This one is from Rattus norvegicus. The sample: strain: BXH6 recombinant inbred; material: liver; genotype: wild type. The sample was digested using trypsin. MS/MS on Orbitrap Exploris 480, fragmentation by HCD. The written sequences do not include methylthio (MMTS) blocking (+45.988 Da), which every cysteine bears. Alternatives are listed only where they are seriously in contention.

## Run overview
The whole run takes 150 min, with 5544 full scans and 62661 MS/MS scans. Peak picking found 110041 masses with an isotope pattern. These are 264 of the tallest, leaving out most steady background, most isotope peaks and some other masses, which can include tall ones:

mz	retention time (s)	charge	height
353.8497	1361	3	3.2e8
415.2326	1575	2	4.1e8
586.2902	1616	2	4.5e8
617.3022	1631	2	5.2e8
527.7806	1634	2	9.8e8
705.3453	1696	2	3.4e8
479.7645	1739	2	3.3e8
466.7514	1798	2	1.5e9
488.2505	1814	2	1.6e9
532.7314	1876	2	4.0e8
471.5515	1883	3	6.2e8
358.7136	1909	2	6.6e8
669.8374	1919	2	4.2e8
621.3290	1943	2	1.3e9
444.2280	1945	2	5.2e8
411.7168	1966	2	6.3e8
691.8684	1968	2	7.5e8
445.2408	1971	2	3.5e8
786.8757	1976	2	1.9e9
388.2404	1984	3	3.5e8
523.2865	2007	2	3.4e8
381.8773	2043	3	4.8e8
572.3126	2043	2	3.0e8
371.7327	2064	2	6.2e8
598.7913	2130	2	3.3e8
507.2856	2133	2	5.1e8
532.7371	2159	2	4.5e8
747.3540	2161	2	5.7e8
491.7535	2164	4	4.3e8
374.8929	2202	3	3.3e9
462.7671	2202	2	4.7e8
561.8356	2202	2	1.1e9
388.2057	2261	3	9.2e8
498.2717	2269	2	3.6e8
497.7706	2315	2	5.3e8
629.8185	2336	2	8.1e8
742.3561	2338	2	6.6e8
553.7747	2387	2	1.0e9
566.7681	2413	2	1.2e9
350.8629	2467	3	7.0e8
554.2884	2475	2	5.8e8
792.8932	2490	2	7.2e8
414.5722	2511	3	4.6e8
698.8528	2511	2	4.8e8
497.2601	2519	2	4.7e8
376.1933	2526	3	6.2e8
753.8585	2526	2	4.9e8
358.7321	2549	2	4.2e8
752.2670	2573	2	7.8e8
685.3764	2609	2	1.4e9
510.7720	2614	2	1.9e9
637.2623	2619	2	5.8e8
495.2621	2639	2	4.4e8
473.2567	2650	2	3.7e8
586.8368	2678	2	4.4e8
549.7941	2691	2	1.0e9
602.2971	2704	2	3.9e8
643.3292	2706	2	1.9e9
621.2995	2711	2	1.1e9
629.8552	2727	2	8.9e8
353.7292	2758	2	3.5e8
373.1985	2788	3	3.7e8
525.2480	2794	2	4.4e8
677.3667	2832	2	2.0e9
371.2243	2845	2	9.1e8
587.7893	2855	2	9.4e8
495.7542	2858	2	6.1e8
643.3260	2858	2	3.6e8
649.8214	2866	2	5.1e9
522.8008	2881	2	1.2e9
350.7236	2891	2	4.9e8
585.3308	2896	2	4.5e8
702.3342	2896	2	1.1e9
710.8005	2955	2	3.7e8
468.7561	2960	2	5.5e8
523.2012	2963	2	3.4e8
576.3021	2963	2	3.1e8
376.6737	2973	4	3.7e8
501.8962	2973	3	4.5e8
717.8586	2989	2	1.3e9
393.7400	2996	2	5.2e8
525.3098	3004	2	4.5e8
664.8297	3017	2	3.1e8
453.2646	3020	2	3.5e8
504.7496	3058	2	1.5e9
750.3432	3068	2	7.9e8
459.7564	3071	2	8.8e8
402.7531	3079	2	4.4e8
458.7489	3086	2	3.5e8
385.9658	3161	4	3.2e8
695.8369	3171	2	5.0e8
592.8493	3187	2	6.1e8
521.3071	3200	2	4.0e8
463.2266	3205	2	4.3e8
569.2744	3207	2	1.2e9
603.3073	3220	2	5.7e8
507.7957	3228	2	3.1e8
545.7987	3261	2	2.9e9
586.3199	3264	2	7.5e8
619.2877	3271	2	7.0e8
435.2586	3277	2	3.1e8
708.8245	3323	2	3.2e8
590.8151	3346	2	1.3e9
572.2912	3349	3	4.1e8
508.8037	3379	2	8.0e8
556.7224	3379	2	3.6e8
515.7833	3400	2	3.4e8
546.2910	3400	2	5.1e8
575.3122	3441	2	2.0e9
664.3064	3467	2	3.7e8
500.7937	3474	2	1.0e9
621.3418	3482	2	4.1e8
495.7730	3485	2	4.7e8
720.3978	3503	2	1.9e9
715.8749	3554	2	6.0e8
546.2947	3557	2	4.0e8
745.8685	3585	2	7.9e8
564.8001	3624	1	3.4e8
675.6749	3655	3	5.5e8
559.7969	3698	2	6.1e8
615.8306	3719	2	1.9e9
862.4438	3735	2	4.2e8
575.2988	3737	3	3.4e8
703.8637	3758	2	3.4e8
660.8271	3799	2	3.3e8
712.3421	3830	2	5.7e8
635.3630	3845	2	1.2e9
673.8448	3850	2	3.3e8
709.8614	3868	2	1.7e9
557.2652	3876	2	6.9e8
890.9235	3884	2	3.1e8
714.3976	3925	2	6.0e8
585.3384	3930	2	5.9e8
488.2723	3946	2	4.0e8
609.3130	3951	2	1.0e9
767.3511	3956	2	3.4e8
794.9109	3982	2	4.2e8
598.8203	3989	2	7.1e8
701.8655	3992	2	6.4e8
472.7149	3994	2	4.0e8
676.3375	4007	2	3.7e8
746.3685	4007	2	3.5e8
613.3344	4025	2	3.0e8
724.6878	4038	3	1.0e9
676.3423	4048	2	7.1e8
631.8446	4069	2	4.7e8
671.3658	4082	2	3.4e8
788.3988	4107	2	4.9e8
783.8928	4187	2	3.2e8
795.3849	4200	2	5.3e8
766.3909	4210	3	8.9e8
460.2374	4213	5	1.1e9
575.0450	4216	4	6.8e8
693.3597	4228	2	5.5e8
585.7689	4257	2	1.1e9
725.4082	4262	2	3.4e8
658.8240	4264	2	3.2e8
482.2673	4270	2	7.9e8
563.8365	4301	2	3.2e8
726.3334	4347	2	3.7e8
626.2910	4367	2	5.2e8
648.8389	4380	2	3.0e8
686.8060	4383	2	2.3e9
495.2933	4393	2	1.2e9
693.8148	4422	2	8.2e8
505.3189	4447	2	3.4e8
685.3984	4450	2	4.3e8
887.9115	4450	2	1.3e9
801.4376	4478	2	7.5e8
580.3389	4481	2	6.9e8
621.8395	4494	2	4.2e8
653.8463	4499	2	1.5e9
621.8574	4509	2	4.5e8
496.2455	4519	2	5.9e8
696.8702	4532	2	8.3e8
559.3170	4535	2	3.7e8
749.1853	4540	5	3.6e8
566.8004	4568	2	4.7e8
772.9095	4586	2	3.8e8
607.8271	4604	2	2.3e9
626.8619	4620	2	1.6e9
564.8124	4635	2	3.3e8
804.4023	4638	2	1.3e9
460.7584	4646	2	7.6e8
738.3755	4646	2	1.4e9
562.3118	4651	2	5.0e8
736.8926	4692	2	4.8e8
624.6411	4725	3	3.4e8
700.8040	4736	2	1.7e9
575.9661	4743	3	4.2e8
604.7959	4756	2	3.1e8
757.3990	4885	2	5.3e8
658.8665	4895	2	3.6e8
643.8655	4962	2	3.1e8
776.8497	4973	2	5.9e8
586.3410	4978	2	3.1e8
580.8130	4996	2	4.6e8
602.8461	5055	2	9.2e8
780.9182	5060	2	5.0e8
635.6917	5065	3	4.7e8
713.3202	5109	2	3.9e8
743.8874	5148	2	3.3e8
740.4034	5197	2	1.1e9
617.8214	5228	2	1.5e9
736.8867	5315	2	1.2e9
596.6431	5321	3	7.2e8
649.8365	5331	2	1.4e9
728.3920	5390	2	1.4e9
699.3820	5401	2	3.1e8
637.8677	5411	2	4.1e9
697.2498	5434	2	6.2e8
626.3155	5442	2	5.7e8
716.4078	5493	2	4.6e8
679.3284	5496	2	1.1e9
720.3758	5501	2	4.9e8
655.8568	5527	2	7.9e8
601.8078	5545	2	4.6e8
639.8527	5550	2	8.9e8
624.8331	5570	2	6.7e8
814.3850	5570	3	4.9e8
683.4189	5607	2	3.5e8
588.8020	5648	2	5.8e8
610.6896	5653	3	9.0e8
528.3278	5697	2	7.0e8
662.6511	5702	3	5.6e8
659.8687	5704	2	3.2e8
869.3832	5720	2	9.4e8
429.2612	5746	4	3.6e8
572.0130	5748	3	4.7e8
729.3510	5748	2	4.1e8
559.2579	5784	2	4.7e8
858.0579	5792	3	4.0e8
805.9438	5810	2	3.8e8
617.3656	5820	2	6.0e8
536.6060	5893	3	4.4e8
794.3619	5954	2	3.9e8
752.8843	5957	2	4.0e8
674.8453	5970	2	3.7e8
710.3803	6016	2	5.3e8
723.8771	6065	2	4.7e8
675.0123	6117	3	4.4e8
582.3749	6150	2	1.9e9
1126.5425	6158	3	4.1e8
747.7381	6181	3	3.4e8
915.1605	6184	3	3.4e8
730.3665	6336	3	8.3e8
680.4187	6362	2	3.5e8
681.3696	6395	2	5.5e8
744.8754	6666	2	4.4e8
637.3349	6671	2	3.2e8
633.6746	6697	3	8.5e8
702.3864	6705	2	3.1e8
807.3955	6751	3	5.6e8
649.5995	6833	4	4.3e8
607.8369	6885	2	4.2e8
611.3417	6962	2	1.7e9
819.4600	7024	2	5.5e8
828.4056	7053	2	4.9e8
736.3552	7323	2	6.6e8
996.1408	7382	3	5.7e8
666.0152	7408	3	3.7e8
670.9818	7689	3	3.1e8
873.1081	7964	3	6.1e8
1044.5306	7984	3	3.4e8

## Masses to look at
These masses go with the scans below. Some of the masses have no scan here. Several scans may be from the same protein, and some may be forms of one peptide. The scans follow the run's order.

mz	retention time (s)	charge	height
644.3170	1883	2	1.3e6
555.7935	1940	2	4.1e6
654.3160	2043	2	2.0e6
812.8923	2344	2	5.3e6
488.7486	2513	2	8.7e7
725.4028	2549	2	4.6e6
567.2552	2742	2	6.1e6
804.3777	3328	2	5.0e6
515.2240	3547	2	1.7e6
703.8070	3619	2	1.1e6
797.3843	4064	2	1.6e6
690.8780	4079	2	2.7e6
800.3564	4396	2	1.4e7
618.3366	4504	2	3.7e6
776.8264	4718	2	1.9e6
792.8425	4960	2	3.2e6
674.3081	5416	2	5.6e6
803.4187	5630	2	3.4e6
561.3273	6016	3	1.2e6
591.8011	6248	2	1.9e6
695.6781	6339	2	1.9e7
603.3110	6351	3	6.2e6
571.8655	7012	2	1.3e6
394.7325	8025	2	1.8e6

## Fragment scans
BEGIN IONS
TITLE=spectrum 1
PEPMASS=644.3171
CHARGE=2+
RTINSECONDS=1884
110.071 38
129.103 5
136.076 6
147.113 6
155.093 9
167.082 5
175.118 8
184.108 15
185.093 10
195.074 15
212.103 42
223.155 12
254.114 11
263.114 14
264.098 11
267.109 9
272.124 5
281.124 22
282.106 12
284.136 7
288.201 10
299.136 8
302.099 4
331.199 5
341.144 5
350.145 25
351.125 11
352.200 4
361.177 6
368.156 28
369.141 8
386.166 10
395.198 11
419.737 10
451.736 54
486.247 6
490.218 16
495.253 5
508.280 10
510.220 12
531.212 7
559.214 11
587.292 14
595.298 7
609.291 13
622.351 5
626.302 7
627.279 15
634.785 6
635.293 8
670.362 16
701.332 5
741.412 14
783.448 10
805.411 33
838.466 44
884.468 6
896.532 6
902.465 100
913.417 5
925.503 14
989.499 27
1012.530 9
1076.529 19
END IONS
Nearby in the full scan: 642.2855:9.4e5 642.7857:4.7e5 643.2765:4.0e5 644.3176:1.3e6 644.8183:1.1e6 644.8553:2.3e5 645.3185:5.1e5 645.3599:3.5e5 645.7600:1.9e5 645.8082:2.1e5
Identified fragments:
147.11 → y1
395.20 → y3
510.22 → y4
609.29 → y5
805.41 → y7
902.47 → y8
451.74 → y8 2+
989.50 → y9
495.25 → y9 2+
1076.53 → y10
587.29 → y11 2+
212.10 → b2
299.14 → b3
386.17 → b4
129.10 → y1-H2O
331.20 → y3-CH4SO
741.41 → y7-CH4SO
838.47 → y8-CH4SO
419.74 → y8-CH4SO 2+
925.50 → y9-CH4SO
486.25 → y9-H2O 2+
1012.53 → y10-CH4SO
195.07 → b2-NH3
281.12 → b3-H2O
282.11 → b3-NH3
368.16 → b4-H2O
369.14 → b4-NH3
184.11 → a2
167.08 → int. PS-H2O
185.09 → int. PS
254.11 → int. PSS-H2O
272.12 → int. PSS
508.28 → int. PPVVD
What it could be:
- NPSSPPVVDTM[Oxidation]K	99%

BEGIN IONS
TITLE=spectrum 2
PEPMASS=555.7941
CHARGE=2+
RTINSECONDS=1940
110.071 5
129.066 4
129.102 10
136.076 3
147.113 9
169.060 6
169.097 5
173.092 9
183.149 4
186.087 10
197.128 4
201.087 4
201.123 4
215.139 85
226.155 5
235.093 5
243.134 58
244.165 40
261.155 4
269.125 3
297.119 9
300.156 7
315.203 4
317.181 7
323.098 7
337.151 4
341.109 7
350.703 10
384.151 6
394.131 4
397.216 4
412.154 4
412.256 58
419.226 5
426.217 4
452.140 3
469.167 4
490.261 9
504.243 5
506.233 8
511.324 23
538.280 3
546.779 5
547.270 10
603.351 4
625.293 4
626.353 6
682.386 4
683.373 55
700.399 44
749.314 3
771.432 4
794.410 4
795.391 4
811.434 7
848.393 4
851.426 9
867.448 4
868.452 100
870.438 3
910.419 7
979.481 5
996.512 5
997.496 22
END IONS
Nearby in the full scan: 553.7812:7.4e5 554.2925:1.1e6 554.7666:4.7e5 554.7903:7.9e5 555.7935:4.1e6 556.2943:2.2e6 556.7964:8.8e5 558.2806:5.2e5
Identified fragments:
147.11 → y1
244.17 → y2
315.20 → y3
412.26 → y4
511.32 → y5
626.35 → y6
683.37 → y7
811.43 → y8
868.45 → y9
997.50 → y10
243.13 → b2
300.16 → b3
129.10 → y1-H2O
226.16 → y2-H2O
794.41 → y8-NH3
397.22 → y8-H2O 2+
851.43 → y9-NH3
426.22 → y9-NH3 2+
979.48 → y10-H2O
215.14 → a2
169.10 → int. PA
186.09 → int. GQ
197.13 → int. VP
What it could be:
- LEGQGDVPAPK	99%

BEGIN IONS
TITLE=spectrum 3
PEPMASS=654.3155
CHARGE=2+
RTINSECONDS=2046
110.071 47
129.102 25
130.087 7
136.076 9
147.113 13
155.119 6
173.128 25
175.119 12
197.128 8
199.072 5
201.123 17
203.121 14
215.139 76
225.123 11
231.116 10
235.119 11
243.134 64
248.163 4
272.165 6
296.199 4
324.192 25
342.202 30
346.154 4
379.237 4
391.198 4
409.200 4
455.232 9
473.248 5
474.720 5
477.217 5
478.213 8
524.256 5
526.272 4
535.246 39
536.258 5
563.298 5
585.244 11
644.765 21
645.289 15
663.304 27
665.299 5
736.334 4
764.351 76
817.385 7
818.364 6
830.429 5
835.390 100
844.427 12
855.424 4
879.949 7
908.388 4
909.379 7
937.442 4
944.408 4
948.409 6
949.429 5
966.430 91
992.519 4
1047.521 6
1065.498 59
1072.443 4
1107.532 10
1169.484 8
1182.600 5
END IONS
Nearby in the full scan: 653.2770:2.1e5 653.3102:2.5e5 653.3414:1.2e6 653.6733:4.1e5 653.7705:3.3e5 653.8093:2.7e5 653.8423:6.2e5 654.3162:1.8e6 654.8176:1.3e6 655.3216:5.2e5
Identified fragments:
175.12 → y1
391.20 → y3
535.25 → y5
663.30 → y6
764.35 → y7
835.39 → y8
966.43 → y9
1065.50 → y10
243.13 → b2
342.20 → b3
645.29 → y6-H2O
817.39 → y8-H2O
818.36 → y8-NH3
225.12 → b2-H2O
324.19 → b3-H2O
455.23 → b4-H2O
526.27 → b5-H2O
215.14 → a2
203.12 → int. VM-CO
231.12 → int. VM
What it could be:
- EIVMATQGSSER	99%

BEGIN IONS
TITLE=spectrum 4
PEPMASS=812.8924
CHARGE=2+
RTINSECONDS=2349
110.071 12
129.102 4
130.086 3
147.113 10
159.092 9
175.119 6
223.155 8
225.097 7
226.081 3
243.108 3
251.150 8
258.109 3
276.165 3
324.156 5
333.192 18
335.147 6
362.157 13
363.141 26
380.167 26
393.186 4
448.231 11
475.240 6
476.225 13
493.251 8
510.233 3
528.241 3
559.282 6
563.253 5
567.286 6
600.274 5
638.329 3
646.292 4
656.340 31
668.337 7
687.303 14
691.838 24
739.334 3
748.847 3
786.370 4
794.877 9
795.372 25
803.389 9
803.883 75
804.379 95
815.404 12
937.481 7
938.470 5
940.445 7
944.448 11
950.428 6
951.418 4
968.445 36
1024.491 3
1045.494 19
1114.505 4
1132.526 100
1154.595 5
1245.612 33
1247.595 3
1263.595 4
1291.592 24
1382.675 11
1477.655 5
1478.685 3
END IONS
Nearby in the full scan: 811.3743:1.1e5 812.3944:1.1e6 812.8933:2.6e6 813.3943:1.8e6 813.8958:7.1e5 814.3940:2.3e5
Identified fragments:
175.12 → y1
276.17 → y2
567.29 → y4
668.34 → y5
815.40 → y6
944.45 → y7
1045.49 → y8
1132.53 → y9
1245.61 → y10
1382.68 → y11
691.84 → y11 2+
243.11 → b2
380.17 → b3
493.25 → b4
1114.51 → y9-H2O
225.10 → b2-H2O
226.08 → b2-NH3
362.16 → b3-H2O
363.14 → b3-NH3
475.24 → b4-H2O
476.23 → b4-NH3
563.25 → b5-NH3
803.88 → parent-H2O 2+
804.38 → parent-NH3 2+
223.16 → int. HI-CO
251.15 → int. HI
110.07 → imm. H
What it could be:
- QNHISTEFTYQTR	99%

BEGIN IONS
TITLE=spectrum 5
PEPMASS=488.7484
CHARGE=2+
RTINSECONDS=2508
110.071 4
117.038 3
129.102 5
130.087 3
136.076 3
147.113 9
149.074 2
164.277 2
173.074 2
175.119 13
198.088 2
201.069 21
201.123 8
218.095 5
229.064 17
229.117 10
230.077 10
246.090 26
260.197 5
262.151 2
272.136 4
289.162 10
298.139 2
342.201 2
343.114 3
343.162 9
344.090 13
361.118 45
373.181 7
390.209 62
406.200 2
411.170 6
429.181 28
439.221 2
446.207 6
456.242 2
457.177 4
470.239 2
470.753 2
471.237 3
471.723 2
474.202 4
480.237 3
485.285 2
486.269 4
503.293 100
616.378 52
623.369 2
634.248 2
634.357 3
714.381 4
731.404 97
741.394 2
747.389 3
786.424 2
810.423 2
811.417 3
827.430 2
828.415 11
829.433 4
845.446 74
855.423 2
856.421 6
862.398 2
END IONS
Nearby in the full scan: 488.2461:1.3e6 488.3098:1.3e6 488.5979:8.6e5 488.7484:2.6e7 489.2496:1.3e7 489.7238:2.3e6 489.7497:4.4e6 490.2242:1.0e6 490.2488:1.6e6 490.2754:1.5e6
Identified fragments:
175.12 → y1
289.16 → y2
390.21 → y3
503.29 → y4
616.38 → y5
731.40 → y6
845.45 → y7
246.09 → b2
361.12 → b3
474.20 → b4
272.14 → y2-NH3
373.18 → y3-NH3
485.29 → y4-H2O
486.27 → y4-NH3
714.38 → y6-NH3
827.43 → y7-H2O
828.42 → y7-NH3
229.06 → b2-NH3
344.09 → b3-NH3
457.18 → b4-NH3
218.10 → a2
446.21 → a4
480.24 → parent-NH3 2+
201.12 → int. DL-CO
229.12 → int. DL
230.08 → int. ND
342.20 → int. DLL
343.16 → int. NDL
456.24 → int. NDLL
What it could be:
- MNDLLTNR	99%

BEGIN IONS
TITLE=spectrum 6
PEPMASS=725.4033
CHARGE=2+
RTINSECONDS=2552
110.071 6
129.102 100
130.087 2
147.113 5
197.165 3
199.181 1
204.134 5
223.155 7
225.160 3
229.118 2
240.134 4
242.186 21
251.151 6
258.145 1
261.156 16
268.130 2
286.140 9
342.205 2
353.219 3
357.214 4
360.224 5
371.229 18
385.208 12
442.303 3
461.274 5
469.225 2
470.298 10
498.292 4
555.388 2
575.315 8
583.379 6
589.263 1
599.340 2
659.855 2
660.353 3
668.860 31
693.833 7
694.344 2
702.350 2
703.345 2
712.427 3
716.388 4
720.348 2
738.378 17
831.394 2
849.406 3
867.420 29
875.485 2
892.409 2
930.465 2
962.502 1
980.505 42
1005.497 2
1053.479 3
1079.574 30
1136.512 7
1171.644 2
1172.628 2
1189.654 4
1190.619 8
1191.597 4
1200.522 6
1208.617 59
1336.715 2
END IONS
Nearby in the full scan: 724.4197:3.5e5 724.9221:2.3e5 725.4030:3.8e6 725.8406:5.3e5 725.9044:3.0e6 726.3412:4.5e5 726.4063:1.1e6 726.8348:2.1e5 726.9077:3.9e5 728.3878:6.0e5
Identified fragments:
147.11 → y1
204.13 → y2
261.16 → y3
360.22 → y4
461.27 → y5
575.32 → y6
738.38 → y7
867.42 → y8
980.51 → y9
1079.57 → y10
1208.62 → y11
1336.72 → y12
668.86 → y12 2+
242.19 → b2
371.23 → b3
470.30 → b4
583.38 → b5
712.43 → b6
875.49 → b7
1189.65 → b10
129.10 → y1-H2O
130.09 → y1-NH3
849.41 → y8-H2O
962.50 → y9-H2O
1191.60 → y11-NH3
659.86 → y12-H2O 2+
225.16 → b2-NH3
353.22 → b3-H2O
1171.64 → b10-H2O
1172.63 → b10-NH3
442.30 → a4
555.39 → a5
229.12 → int. EV
240.13 → int. KE-H2O
258.15 → int. KE
342.21 → int. EVL
357.21 → int. KEV
What it could be:
- IKEVLEYNTVGGK	99%

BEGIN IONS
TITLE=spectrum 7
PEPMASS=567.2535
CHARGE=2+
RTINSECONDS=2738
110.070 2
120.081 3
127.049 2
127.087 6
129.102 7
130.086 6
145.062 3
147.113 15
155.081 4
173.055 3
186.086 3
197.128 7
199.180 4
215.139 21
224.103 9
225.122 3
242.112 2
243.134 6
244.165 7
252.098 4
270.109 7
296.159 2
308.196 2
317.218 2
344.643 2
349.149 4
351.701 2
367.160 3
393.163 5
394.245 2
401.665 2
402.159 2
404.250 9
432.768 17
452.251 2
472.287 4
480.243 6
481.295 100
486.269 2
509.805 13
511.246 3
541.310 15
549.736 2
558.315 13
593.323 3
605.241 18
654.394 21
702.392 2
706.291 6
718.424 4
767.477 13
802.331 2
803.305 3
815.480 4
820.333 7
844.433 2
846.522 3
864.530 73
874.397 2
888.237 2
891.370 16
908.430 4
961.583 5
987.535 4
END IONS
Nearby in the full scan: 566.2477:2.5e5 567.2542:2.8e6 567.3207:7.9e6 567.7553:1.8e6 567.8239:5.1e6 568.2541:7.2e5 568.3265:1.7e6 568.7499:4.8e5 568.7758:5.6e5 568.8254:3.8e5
Identified fragments:
147.11 → y1
244.17 → y2
393.16 → y3
605.24 → y5
706.29 → y6
820.33 → y7
891.37 → y8
243.13 → b2
129.10 → y1-H2O
130.09 → y1-NH3
344.64 → y6-H2O 2+
803.31 → y7-NH3
401.67 → y7-H2O 2+
402.16 → y7-NH3 2+
225.12 → b2-H2O
296.16 → b3-H2O
511.25 → b5-H2O
215.14 → a2
What it could be:
- ELANTPDCPK	99%

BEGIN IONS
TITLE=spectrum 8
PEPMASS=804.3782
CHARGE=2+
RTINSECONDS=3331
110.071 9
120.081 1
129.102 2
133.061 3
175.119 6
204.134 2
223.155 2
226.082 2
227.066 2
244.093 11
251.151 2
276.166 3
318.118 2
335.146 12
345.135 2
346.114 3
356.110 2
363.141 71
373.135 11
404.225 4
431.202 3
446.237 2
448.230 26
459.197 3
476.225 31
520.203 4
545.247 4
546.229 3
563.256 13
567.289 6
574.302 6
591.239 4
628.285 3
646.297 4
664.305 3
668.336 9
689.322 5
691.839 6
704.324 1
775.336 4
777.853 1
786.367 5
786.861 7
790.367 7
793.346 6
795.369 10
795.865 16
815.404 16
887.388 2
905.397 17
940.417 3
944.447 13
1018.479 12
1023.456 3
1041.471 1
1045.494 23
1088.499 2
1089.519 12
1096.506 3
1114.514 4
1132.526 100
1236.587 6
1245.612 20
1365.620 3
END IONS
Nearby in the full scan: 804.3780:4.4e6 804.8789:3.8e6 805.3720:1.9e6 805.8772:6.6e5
Relative to scan 4, the neutral mass is about 17.03 Da lighter. Recurring here: that scan's y4, y5, y6, y7, y8, y9, y10 and y11 2+. Shifted by that mass: that scan's b2 to 226.08, b3 to 363.14, b4 to 476.23.
Identified fragments:
175.12 → y1
276.17 → y2
404.23 → y3
567.29 → y4
668.34 → y5
815.40 → y6
944.45 → y7
1045.49 → y8
1132.53 → y9
1245.61 → y10
691.84 → y11 2+
226.08 → b2
363.14 → b3
476.23 → b4
563.26 → b5
664.31 → b6
793.35 → b7
940.42 → b8
1041.47 → b9
1114.51 → y9-H2O
346.11 → b3-NH3
459.20 → b4-NH3
545.25 → b5-H2O
546.23 → b5-NH3
646.30 → b6-H2O
775.34 → b7-H2O
1023.46 → b9-H2O
335.15 → a3
448.23 → a4
795.37 → parent-H2O 2+
795.87 → parent-NH3 2+
223.16 → int. HI-CO
251.15 → int. HI
110.07 → imm. H
120.08 → imm. F
What it could be:
- [Gln->pyro-Glu]-QNHISTEFTYQTR	99%

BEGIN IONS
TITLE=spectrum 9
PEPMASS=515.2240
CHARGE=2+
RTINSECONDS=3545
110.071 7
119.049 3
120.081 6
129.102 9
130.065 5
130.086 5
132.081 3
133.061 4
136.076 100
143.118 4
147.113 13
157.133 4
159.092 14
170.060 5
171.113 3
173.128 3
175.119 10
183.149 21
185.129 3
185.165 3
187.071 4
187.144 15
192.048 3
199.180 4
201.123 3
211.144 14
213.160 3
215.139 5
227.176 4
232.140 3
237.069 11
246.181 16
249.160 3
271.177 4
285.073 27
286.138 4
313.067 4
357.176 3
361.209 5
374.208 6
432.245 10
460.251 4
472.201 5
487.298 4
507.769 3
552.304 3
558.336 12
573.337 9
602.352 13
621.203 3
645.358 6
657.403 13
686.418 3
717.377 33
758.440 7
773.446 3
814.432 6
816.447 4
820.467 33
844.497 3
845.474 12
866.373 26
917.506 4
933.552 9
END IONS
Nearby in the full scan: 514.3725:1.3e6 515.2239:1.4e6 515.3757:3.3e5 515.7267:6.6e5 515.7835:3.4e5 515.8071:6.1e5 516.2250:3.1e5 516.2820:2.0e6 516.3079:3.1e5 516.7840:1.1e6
Identified fragments:
147.11 → y1
246.18 → y2
361.21 → y3
432.25 → y4
602.35 → y6
717.38 → y7
866.37 → y8
313.07 → b2
129.10 → y1-H2O
130.09 → y1-NH3
285.07 → a2
143.12 → int. GI-CO
157.13 → int. IA-CO
171.11 → int. GI
185.13 → int. IA
187.07 → int. AD
286.14 → int. DGI
357.18 → int. DGIA
136.08 → imm. Y
What it could be:
- YCDGIADVK	99%

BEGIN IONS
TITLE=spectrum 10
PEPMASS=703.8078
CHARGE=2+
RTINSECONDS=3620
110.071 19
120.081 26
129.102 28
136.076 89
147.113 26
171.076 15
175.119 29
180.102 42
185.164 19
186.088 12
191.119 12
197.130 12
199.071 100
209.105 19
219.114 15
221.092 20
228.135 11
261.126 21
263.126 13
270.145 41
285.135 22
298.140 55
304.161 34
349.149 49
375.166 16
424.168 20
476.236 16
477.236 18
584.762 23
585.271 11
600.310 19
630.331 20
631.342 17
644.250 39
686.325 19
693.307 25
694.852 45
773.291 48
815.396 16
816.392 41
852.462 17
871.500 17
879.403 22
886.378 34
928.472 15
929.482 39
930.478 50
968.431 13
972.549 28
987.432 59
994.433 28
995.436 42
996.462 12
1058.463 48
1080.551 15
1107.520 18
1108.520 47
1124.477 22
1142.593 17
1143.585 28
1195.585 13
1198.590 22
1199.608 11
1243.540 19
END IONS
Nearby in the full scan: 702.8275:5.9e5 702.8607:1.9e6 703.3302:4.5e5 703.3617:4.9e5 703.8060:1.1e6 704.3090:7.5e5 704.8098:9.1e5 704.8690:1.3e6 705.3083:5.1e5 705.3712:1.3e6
Identified fragments:
147.11 → y1
424.17 → y3
644.25 → y5
773.29 → y6
886.38 → y7
987.43 → y8
1058.46 → y9
1243.54 → y11
221.09 → b2
349.15 → b3
129.10 → y1-H2O
584.76 → y10-H2O 2+
136.08 → imm. Y
What it could be:
- YGQATIEGYCQK	99%

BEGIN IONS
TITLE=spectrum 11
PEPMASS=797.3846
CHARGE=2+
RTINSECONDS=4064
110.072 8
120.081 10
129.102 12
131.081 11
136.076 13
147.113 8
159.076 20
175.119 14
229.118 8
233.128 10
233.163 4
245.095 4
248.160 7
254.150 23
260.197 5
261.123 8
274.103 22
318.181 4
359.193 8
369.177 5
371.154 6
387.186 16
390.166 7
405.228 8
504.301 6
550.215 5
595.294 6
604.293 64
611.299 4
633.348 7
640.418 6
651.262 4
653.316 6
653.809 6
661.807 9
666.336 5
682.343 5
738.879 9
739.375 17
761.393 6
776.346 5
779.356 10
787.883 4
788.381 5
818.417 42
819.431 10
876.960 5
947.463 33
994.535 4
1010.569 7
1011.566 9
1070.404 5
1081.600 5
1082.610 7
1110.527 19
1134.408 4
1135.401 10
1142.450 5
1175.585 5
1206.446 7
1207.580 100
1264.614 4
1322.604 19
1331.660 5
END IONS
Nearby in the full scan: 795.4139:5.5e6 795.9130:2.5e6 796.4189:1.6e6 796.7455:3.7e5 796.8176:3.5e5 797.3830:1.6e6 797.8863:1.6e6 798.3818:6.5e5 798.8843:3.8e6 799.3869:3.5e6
Identified fragments:
175.12 → y1
405.23 → y3
504.30 → y4
761.39 → y6
818.42 → y7
947.46 → y8
1110.53 → y9
1207.58 → y10
604.29 → y10 2+
1322.60 → y11
661.81 → y11 2+
159.08 → b2
387.19 → b4
776.35 → b7
595.29 → y10-H2O 2+
254.15 → b3-H2O
369.18 → b4-H2O
131.08 → a2
359.19 → a4
788.38 → parent-H2O 2+
229.12 → int. LD
233.13 → int. PY-CO
261.12 → int. PY
390.17 → int. PYE
136.08 → imm. Y
What it could be:
- GTLDPYEGQEVMVR	99%

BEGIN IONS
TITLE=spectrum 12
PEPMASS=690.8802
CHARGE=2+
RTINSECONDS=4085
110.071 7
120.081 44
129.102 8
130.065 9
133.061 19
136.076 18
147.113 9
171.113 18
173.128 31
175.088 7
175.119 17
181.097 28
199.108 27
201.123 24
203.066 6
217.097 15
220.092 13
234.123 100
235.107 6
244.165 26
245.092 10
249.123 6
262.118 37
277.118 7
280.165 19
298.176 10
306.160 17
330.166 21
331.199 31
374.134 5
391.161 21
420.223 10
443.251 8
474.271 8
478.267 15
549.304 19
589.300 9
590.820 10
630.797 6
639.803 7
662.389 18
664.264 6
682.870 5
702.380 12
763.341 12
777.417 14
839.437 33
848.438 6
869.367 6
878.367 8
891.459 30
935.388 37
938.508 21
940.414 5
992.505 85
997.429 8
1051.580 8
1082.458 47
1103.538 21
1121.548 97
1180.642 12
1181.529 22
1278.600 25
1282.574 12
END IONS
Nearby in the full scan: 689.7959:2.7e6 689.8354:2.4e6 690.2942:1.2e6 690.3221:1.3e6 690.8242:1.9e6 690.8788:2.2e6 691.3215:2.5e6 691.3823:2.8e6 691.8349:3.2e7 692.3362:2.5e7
Identified fragments:
175.12 → y1
474.27 → y4
589.30 → y5
702.38 → y6
839.44 → y7
420.22 → y7 2+
938.51 → y8
1051.58 → y9
1180.64 → y10
590.82 → y10 2+
201.12 → b2
330.17 → b3
443.25 → b4
173.13 → a2
110.07 → imm. H
What it could be:
- TVEIVHIDIADR	99%

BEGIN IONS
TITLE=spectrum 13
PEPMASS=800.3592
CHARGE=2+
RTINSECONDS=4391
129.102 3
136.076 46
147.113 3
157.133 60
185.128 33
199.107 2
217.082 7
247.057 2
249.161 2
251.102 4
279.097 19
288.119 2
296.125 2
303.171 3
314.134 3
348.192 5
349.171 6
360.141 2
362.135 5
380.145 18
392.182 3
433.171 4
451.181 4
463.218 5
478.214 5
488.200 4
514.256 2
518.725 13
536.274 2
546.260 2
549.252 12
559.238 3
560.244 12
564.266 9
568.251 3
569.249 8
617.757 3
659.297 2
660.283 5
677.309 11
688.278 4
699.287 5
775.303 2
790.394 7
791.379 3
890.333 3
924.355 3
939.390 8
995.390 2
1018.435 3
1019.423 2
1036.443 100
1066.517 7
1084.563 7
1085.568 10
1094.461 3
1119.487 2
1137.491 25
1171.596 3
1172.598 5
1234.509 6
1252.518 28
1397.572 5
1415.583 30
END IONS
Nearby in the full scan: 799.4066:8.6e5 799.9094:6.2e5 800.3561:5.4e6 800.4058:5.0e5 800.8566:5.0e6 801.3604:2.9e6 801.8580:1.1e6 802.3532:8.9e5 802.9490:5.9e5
Identified fragments:
147.11 → y1
349.17 → y3
478.21 → y4
549.25 → y5
677.31 → y6
790.39 → y7
939.39 → y8
1036.44 → y9
518.73 → y9 2+
1137.49 → y10
569.25 → y10 2+
1252.52 → y11
1415.58 → y12
185.13 → b2
348.19 → b3
463.22 → b4
564.27 → b5
129.10 → y1-H2O
659.30 → y6-H2O
660.28 → y6-NH3
1018.44 → y9-H2O
1019.42 → y9-NH3
1119.49 → y10-H2O
560.24 → y10-H2O 2+
617.76 → y11-H2O 2+
1397.57 → y12-H2O
699.29 → y12-H2O 2+
546.26 → b5-H2O
1234.51 → b11-NH3
157.13 → a2
536.27 → a5
199.11 → int. TP
217.08 → int. DT
247.06 → int. PC
251.10 → int. YD-CO
279.10 → int. YD
288.12 → int. AES
296.13 → int. DTP-H2O
314.13 → int. DTP
360.14 → int. PCI
362.14 → int. YDT-H2O
380.15 → int. YDT
392.18 → int. IYD
488.20 → int. PCIQ
559.24 → int. PCIQA
688.28 → int. PCIQAE
136.08 → imm. Y
What it could be:
- AIYDTPCIQAESDK	99%

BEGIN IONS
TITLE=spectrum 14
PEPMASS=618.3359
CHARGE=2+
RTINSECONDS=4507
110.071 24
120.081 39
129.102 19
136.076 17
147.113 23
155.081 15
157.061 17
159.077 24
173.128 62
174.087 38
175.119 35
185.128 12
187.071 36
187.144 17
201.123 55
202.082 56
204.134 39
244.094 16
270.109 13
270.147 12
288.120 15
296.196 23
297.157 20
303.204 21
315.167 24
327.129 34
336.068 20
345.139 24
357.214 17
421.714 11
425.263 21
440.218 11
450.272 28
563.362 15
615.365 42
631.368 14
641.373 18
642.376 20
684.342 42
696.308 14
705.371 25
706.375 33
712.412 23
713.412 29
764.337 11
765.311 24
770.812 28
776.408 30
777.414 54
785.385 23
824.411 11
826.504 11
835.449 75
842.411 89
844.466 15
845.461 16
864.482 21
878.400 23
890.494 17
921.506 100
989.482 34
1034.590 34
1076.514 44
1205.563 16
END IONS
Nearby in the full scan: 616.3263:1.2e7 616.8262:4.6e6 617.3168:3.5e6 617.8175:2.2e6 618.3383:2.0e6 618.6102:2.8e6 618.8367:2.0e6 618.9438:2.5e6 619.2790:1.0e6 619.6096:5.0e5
Identified fragments:
147.11 → y1
204.13 → y2
303.20 → y3
450.27 → y4
864.48 → y8
921.51 → y9
1034.59 → y10
202.08 → b2
315.17 → b3
129.10 → y1-H2O
297.16 → b3-H2O
174.09 → a2
120.08 → imm. F
What it could be:
- NSLGSDVLFVGK	99%

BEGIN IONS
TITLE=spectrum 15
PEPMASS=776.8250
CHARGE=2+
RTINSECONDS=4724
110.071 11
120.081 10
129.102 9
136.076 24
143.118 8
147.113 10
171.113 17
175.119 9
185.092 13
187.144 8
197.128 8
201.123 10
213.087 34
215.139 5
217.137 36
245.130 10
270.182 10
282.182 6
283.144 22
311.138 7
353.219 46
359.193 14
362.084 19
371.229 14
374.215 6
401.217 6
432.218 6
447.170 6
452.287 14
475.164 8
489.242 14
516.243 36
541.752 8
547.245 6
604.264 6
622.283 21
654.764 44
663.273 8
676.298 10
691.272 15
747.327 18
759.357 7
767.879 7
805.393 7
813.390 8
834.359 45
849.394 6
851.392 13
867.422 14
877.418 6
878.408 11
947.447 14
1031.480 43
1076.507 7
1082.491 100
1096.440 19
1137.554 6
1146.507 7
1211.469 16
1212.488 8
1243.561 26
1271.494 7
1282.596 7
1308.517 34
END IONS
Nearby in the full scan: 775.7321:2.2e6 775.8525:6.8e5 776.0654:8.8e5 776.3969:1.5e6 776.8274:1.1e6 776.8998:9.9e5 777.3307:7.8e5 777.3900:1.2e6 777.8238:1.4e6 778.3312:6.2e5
Identified fragments:
175.12 → y1
432.22 → y3
547.25 → y4
747.33 → y6
834.36 → y7
947.45 → y8
1096.44 → y9
1211.47 → y10
1308.52 → y11
654.76 → y11 2+
245.13 → b2
217.14 → a2
362.08 → int. PDC
What it could be:
- MLPDCLSAEDEQR	99%

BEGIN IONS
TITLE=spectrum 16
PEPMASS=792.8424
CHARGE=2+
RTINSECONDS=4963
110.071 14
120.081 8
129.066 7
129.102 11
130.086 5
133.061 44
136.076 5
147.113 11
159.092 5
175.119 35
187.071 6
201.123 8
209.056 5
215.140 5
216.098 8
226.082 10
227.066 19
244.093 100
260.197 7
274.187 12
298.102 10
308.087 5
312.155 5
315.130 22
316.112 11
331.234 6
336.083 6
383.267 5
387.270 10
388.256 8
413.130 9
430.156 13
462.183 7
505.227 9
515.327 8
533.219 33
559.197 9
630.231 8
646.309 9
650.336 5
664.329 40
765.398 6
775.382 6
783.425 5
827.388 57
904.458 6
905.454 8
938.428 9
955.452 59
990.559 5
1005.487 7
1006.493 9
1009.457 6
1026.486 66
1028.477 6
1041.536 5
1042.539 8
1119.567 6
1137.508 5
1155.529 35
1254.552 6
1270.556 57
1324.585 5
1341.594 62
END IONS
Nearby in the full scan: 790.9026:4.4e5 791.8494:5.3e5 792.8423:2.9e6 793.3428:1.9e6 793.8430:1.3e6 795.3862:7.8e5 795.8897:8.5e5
Identified fragments:
175.12 → y1
274.19 → y2
387.27 → y3
515.33 → y4
664.33 → y5
827.39 → y6
955.45 → y7
1026.49 → y8
1155.53 → y9
1270.56 → y10
1341.59 → y11
244.09 → b2
315.13 → b3
430.16 → b4
559.20 → b5
630.23 → b6
938.43 → y7-NH3
1009.46 → y8-NH3
1137.51 → y9-H2O
226.08 → b2-H2O
227.07 → b2-NH3
298.10 → b3-NH3
413.13 → b4-NH3
216.10 → a2
187.07 → int. AD
316.11 → int. ADE
136.08 → imm. Y
What it could be:
- DQADEAQYCQLVR	99%

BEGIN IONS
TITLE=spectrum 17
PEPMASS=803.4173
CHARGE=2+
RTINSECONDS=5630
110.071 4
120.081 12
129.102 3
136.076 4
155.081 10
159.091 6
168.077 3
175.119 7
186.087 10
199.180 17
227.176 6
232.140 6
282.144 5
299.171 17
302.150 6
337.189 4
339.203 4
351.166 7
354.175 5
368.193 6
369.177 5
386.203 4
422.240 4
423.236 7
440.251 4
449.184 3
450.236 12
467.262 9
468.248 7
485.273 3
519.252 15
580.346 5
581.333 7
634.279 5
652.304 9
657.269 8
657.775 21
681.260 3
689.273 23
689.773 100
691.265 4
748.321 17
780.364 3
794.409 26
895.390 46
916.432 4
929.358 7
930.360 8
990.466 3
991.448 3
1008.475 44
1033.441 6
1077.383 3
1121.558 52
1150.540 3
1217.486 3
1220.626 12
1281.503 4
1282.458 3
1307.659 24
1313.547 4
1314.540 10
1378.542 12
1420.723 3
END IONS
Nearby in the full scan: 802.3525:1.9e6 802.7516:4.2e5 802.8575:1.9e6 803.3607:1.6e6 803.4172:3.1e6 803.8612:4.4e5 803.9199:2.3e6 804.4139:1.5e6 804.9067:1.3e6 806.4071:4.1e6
Identified fragments:
175.12 → y1
232.14 → y2
519.25 → y5
634.28 → y6
748.32 → y7
895.39 → y8
1008.48 → y9
1121.56 → y10
1220.63 → y11
1307.66 → y12
186.09 → b2
299.17 → b3
386.20 → b4
485.27 → b5
990.47 → y9-H2O
991.45 → y9-NH3
168.08 → b2-H2O
282.14 → b3-NH3
368.19 → b4-H2O
369.18 → b4-NH3
467.26 → b5-H2O
468.25 → b5-NH3
580.35 → b6-H2O
581.33 → b6-NH3
794.41 → parent-H2O 2+
199.18 → int. LL-CO
227.18 → int. LL
120.08 → imm. F
What it could be:
- QGLSVLLFNDGTEGR	99%

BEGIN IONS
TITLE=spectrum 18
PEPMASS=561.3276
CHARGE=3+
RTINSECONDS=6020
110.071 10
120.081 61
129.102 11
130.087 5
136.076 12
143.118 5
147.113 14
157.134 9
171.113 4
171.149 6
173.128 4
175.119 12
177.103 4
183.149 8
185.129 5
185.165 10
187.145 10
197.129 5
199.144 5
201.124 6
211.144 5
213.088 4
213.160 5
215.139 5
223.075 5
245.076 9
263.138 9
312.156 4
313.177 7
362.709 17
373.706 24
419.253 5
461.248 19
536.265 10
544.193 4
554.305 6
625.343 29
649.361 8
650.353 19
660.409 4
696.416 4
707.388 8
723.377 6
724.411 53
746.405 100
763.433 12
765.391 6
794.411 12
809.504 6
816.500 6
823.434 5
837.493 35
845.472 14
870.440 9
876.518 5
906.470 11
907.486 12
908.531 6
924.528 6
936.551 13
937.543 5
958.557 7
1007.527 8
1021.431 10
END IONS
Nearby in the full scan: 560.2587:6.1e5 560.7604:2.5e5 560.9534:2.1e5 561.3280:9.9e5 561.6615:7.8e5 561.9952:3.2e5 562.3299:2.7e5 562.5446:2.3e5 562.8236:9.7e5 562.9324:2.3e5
Identified fragments:
175.12 → y1
536.27 → y4
746.41 → y6
373.71 → y6 2+
845.47 → y7
958.56 → y8
554.31 → b6
625.34 → b7
313.18 → b7 2+
724.41 → b8
362.71 → b8 2+
837.49 → b9
419.25 → b9 2+
707.39 → b8-NH3
696.42 → a8
809.50 → a9
143.12 → int. AV-CO
171.11 → int. AV
183.15 → int. PL-CO
185.17 → int. VL-CO
197.13 → int. VP
211.14 → int. PL
213.16 → int. VL
What it could be:
- SRPAAAAVLVPLCLVR	99%

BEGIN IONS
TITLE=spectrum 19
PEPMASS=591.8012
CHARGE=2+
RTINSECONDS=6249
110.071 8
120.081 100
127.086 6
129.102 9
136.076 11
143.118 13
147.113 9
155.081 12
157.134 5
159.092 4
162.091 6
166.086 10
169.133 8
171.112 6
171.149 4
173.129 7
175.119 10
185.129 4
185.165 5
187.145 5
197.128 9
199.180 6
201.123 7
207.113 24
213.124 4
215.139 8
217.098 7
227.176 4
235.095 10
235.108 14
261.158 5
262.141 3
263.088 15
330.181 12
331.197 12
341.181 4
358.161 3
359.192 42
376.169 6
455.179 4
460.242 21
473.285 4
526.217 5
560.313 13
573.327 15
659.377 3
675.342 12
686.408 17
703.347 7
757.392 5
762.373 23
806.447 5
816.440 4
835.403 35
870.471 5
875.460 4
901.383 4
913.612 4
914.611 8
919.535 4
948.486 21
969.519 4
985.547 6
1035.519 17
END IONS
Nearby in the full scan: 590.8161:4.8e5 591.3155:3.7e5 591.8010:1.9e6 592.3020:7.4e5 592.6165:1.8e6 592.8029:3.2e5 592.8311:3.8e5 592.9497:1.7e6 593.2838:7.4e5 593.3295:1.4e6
Identified fragments:
147.11 → y1
262.14 → y2
359.19 → y3
460.24 → y4
573.33 → y5
686.41 → y6
835.40 → y7
948.49 → y8
1035.52 → y9
235.11 → b2
129.10 → y1-H2O
341.18 → y3-H2O
217.10 → b2-H2O
330.18 → b3-H2O
207.11 → a2
173.13 → int. SL-CO
187.15 → int. LT-CO
197.13 → int. LT-H2O
199.18 → int. IL-CO
201.12 → int. SL
215.14 → int. LT
227.18 → int. IL
235.10 → int. LC-CO
263.09 → int. LC
376.17 → int. LCI
120.08 → imm. F
What it could be:
- FSLCILTPDK	99%

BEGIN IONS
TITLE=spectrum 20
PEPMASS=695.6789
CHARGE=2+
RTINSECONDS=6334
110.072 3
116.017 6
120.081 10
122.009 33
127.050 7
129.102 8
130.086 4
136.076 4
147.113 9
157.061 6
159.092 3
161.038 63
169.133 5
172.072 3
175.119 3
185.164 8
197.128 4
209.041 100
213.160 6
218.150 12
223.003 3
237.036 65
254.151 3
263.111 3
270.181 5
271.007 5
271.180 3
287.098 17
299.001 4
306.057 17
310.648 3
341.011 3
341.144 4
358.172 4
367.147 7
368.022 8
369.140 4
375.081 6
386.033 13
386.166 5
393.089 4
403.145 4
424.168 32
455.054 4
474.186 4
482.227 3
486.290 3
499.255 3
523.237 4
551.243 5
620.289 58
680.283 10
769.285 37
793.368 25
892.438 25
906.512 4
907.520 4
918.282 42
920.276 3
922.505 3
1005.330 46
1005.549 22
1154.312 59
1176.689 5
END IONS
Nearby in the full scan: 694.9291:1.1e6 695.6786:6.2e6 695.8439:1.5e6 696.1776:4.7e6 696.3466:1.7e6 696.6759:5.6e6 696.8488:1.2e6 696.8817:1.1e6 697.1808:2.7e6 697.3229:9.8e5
Identified fragments:
147.11 → y1
218.15 → y2
367.15 → y3
424.17 → y4
523.24 → y5
620.29 → y6
310.65 → y6 2+
769.29 → y7
918.28 → y8
1154.31 → y10
237.04 → b2
386.03 → b3
129.10 → y1-H2O
130.09 → y1-NH3
368.02 → b3-H2O
455.05 → b4-H2O
209.04 → a2
169.13 → int. PV-CO
197.13 → int. PV
254.15 → int. PVG
271.01 → int. CC-CO
299.00 → int. CC
403.15 → int. CPVG
474.19 → int. PVGCA
What it could be:
- SCCSCCPVGCAK	99%

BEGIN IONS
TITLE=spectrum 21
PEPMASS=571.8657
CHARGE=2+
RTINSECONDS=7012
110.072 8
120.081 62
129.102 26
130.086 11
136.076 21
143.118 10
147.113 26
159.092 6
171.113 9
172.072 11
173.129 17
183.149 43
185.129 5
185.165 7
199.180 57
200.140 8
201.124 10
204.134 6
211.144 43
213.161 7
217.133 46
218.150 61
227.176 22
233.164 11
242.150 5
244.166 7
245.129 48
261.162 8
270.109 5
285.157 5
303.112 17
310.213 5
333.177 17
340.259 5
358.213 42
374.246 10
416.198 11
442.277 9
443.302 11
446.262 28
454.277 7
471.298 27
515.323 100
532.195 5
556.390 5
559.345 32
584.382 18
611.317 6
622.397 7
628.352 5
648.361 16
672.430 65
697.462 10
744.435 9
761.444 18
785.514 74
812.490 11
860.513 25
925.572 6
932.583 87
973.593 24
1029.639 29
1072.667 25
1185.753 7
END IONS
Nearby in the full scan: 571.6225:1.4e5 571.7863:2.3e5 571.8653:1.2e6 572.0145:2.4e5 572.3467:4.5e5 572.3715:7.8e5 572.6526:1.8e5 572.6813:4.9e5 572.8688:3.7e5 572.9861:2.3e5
Identified fragments:
147.11 → y1
218.15 → y2
333.18 → y3
446.26 → y4
559.35 → y5
672.43 → y6
785.51 → y7
932.58 → y8
1029.64 → y9
515.32 → y9 2+
211.14 → b2
358.21 → b3
471.30 → b4
584.38 → b5
697.46 → b6
925.57 → b8
129.10 → y1-H2O
130.09 → y1-NH3
200.14 → y2-H2O
201.12 → y2-NH3
183.15 → a2
443.30 → a4
556.39 → a5
199.18 → int. LL-CO
217.13 → int. PF-CO
227.18 → int. LL
233.16 → int. FL-CO
245.13 → int. PF
261.16 → int. FL
340.26 → int. LLI
374.25 → int. FLL
120.08 → imm. F
What it could be:
- LPFLLILDAK	99%

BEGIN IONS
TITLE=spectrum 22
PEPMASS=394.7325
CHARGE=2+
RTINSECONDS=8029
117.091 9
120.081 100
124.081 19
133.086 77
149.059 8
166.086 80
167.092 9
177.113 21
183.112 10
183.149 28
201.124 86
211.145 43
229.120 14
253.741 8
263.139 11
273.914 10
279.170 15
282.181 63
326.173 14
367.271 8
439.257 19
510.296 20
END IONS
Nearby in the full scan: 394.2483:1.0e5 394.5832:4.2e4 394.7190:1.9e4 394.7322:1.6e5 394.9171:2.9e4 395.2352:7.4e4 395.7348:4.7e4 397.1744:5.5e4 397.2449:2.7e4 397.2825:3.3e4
Identified fragments:
166.09 → y1
279.17 → y2
229.12 → b2
326.17 → b3
439.26 → b4
510.30 → b5
201.12 → a2
183.15 → int. LP-CO
211.15 → int. LP
282.18 → int. PLA
120.08 → imm. F
What it could be:
- DLPLALF	99%

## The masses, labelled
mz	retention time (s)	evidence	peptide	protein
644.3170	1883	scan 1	NPSSPPVVDTM[Oxidation]K	Liver carboxylesterase B-1 (Q63010)
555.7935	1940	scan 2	LEGQGDVPAPK	Sugt1
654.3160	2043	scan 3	EIVMATQGSSER	Ppfibp2
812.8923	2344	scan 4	QNHISTEFTYQTR	Rbks
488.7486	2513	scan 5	MNDLLTNR	Liver carboxylesterase B-1 (Q63010) (or a close relative)
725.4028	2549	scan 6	IKEVLEYNTVGGK	Fdps
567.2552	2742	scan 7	ELANTPDCPK	Pitpnb
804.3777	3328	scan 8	[Gln->pyro-Glu]-QNHISTEFTYQTR	Rbks
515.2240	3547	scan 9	YCDGIADVK	Sugt1
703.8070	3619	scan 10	YGQATIEGYCQK	Pgm3
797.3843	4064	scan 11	GTLDPYEGQEVMVR	Pafah2
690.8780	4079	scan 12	TVEIVHIDIADR	Pitpnb
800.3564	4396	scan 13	AIYDTPCIQAESDK	Psmd12
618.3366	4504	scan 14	NSLGSDVLFVGK	Xrn2
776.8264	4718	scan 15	MLPDCLSAEDEQR	Nudt8
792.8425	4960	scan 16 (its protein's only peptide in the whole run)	DQADEAQYCQLVR	Bckdk (rests on one peptide)
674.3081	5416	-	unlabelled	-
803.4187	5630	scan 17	QGLSVLLFNDGTEGR	Pgm3
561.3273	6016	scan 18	SRPAAAAVLVPLCLVR	Nudt8
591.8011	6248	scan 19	FSLCILTPDK	Mprip
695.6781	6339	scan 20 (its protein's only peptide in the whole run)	SCCSCCPVGCAK	Mt2 (rests on one peptide)
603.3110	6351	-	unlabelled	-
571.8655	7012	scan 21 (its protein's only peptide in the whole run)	LPFLLILDAK	Bco1 (rests on one peptide)
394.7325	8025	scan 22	DLPLALF	Rbks

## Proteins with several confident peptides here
- Scans 1 and 5: 2 peptides of Liver carboxylesterase B-1 (Q63010). These scans cover residues 19-30 and 97-104 of its 561 residues. 1 of the peptides could also come from a close relative.
- Scans 2 and 9: 2 peptides of Protein SGT1 homolog (Sugt1, B0BN85). These scans cover residues 61-69 and 228-238 of its 336 residues.
- Scans 4, 8 and 22: 2 peptides of Ribokinase (Rbks, A6HA35). These scans cover residues 91-103 and 317-323 of its 323 residues.
- Scans 7 and 12: 2 peptides of Phosphatidylinositol transfer protein beta isoform (Pitpnb, P53812). These scans cover residues 135-146 and 180-189 of its 271 residues.
- Scans 10 and 17: 2 peptides of Phosphoacetylglucosamine mutase (Pgm3, A6I1U8). These scans cover residues 175-186 and 230-244 of its 552 residues.
- Scans 15 and 18: 2 peptides of Nudix hydrolase 8 (Nudt8, A0ABK0LSJ3). These scans cover residues 1-13 and 27-42 of its 240 residues.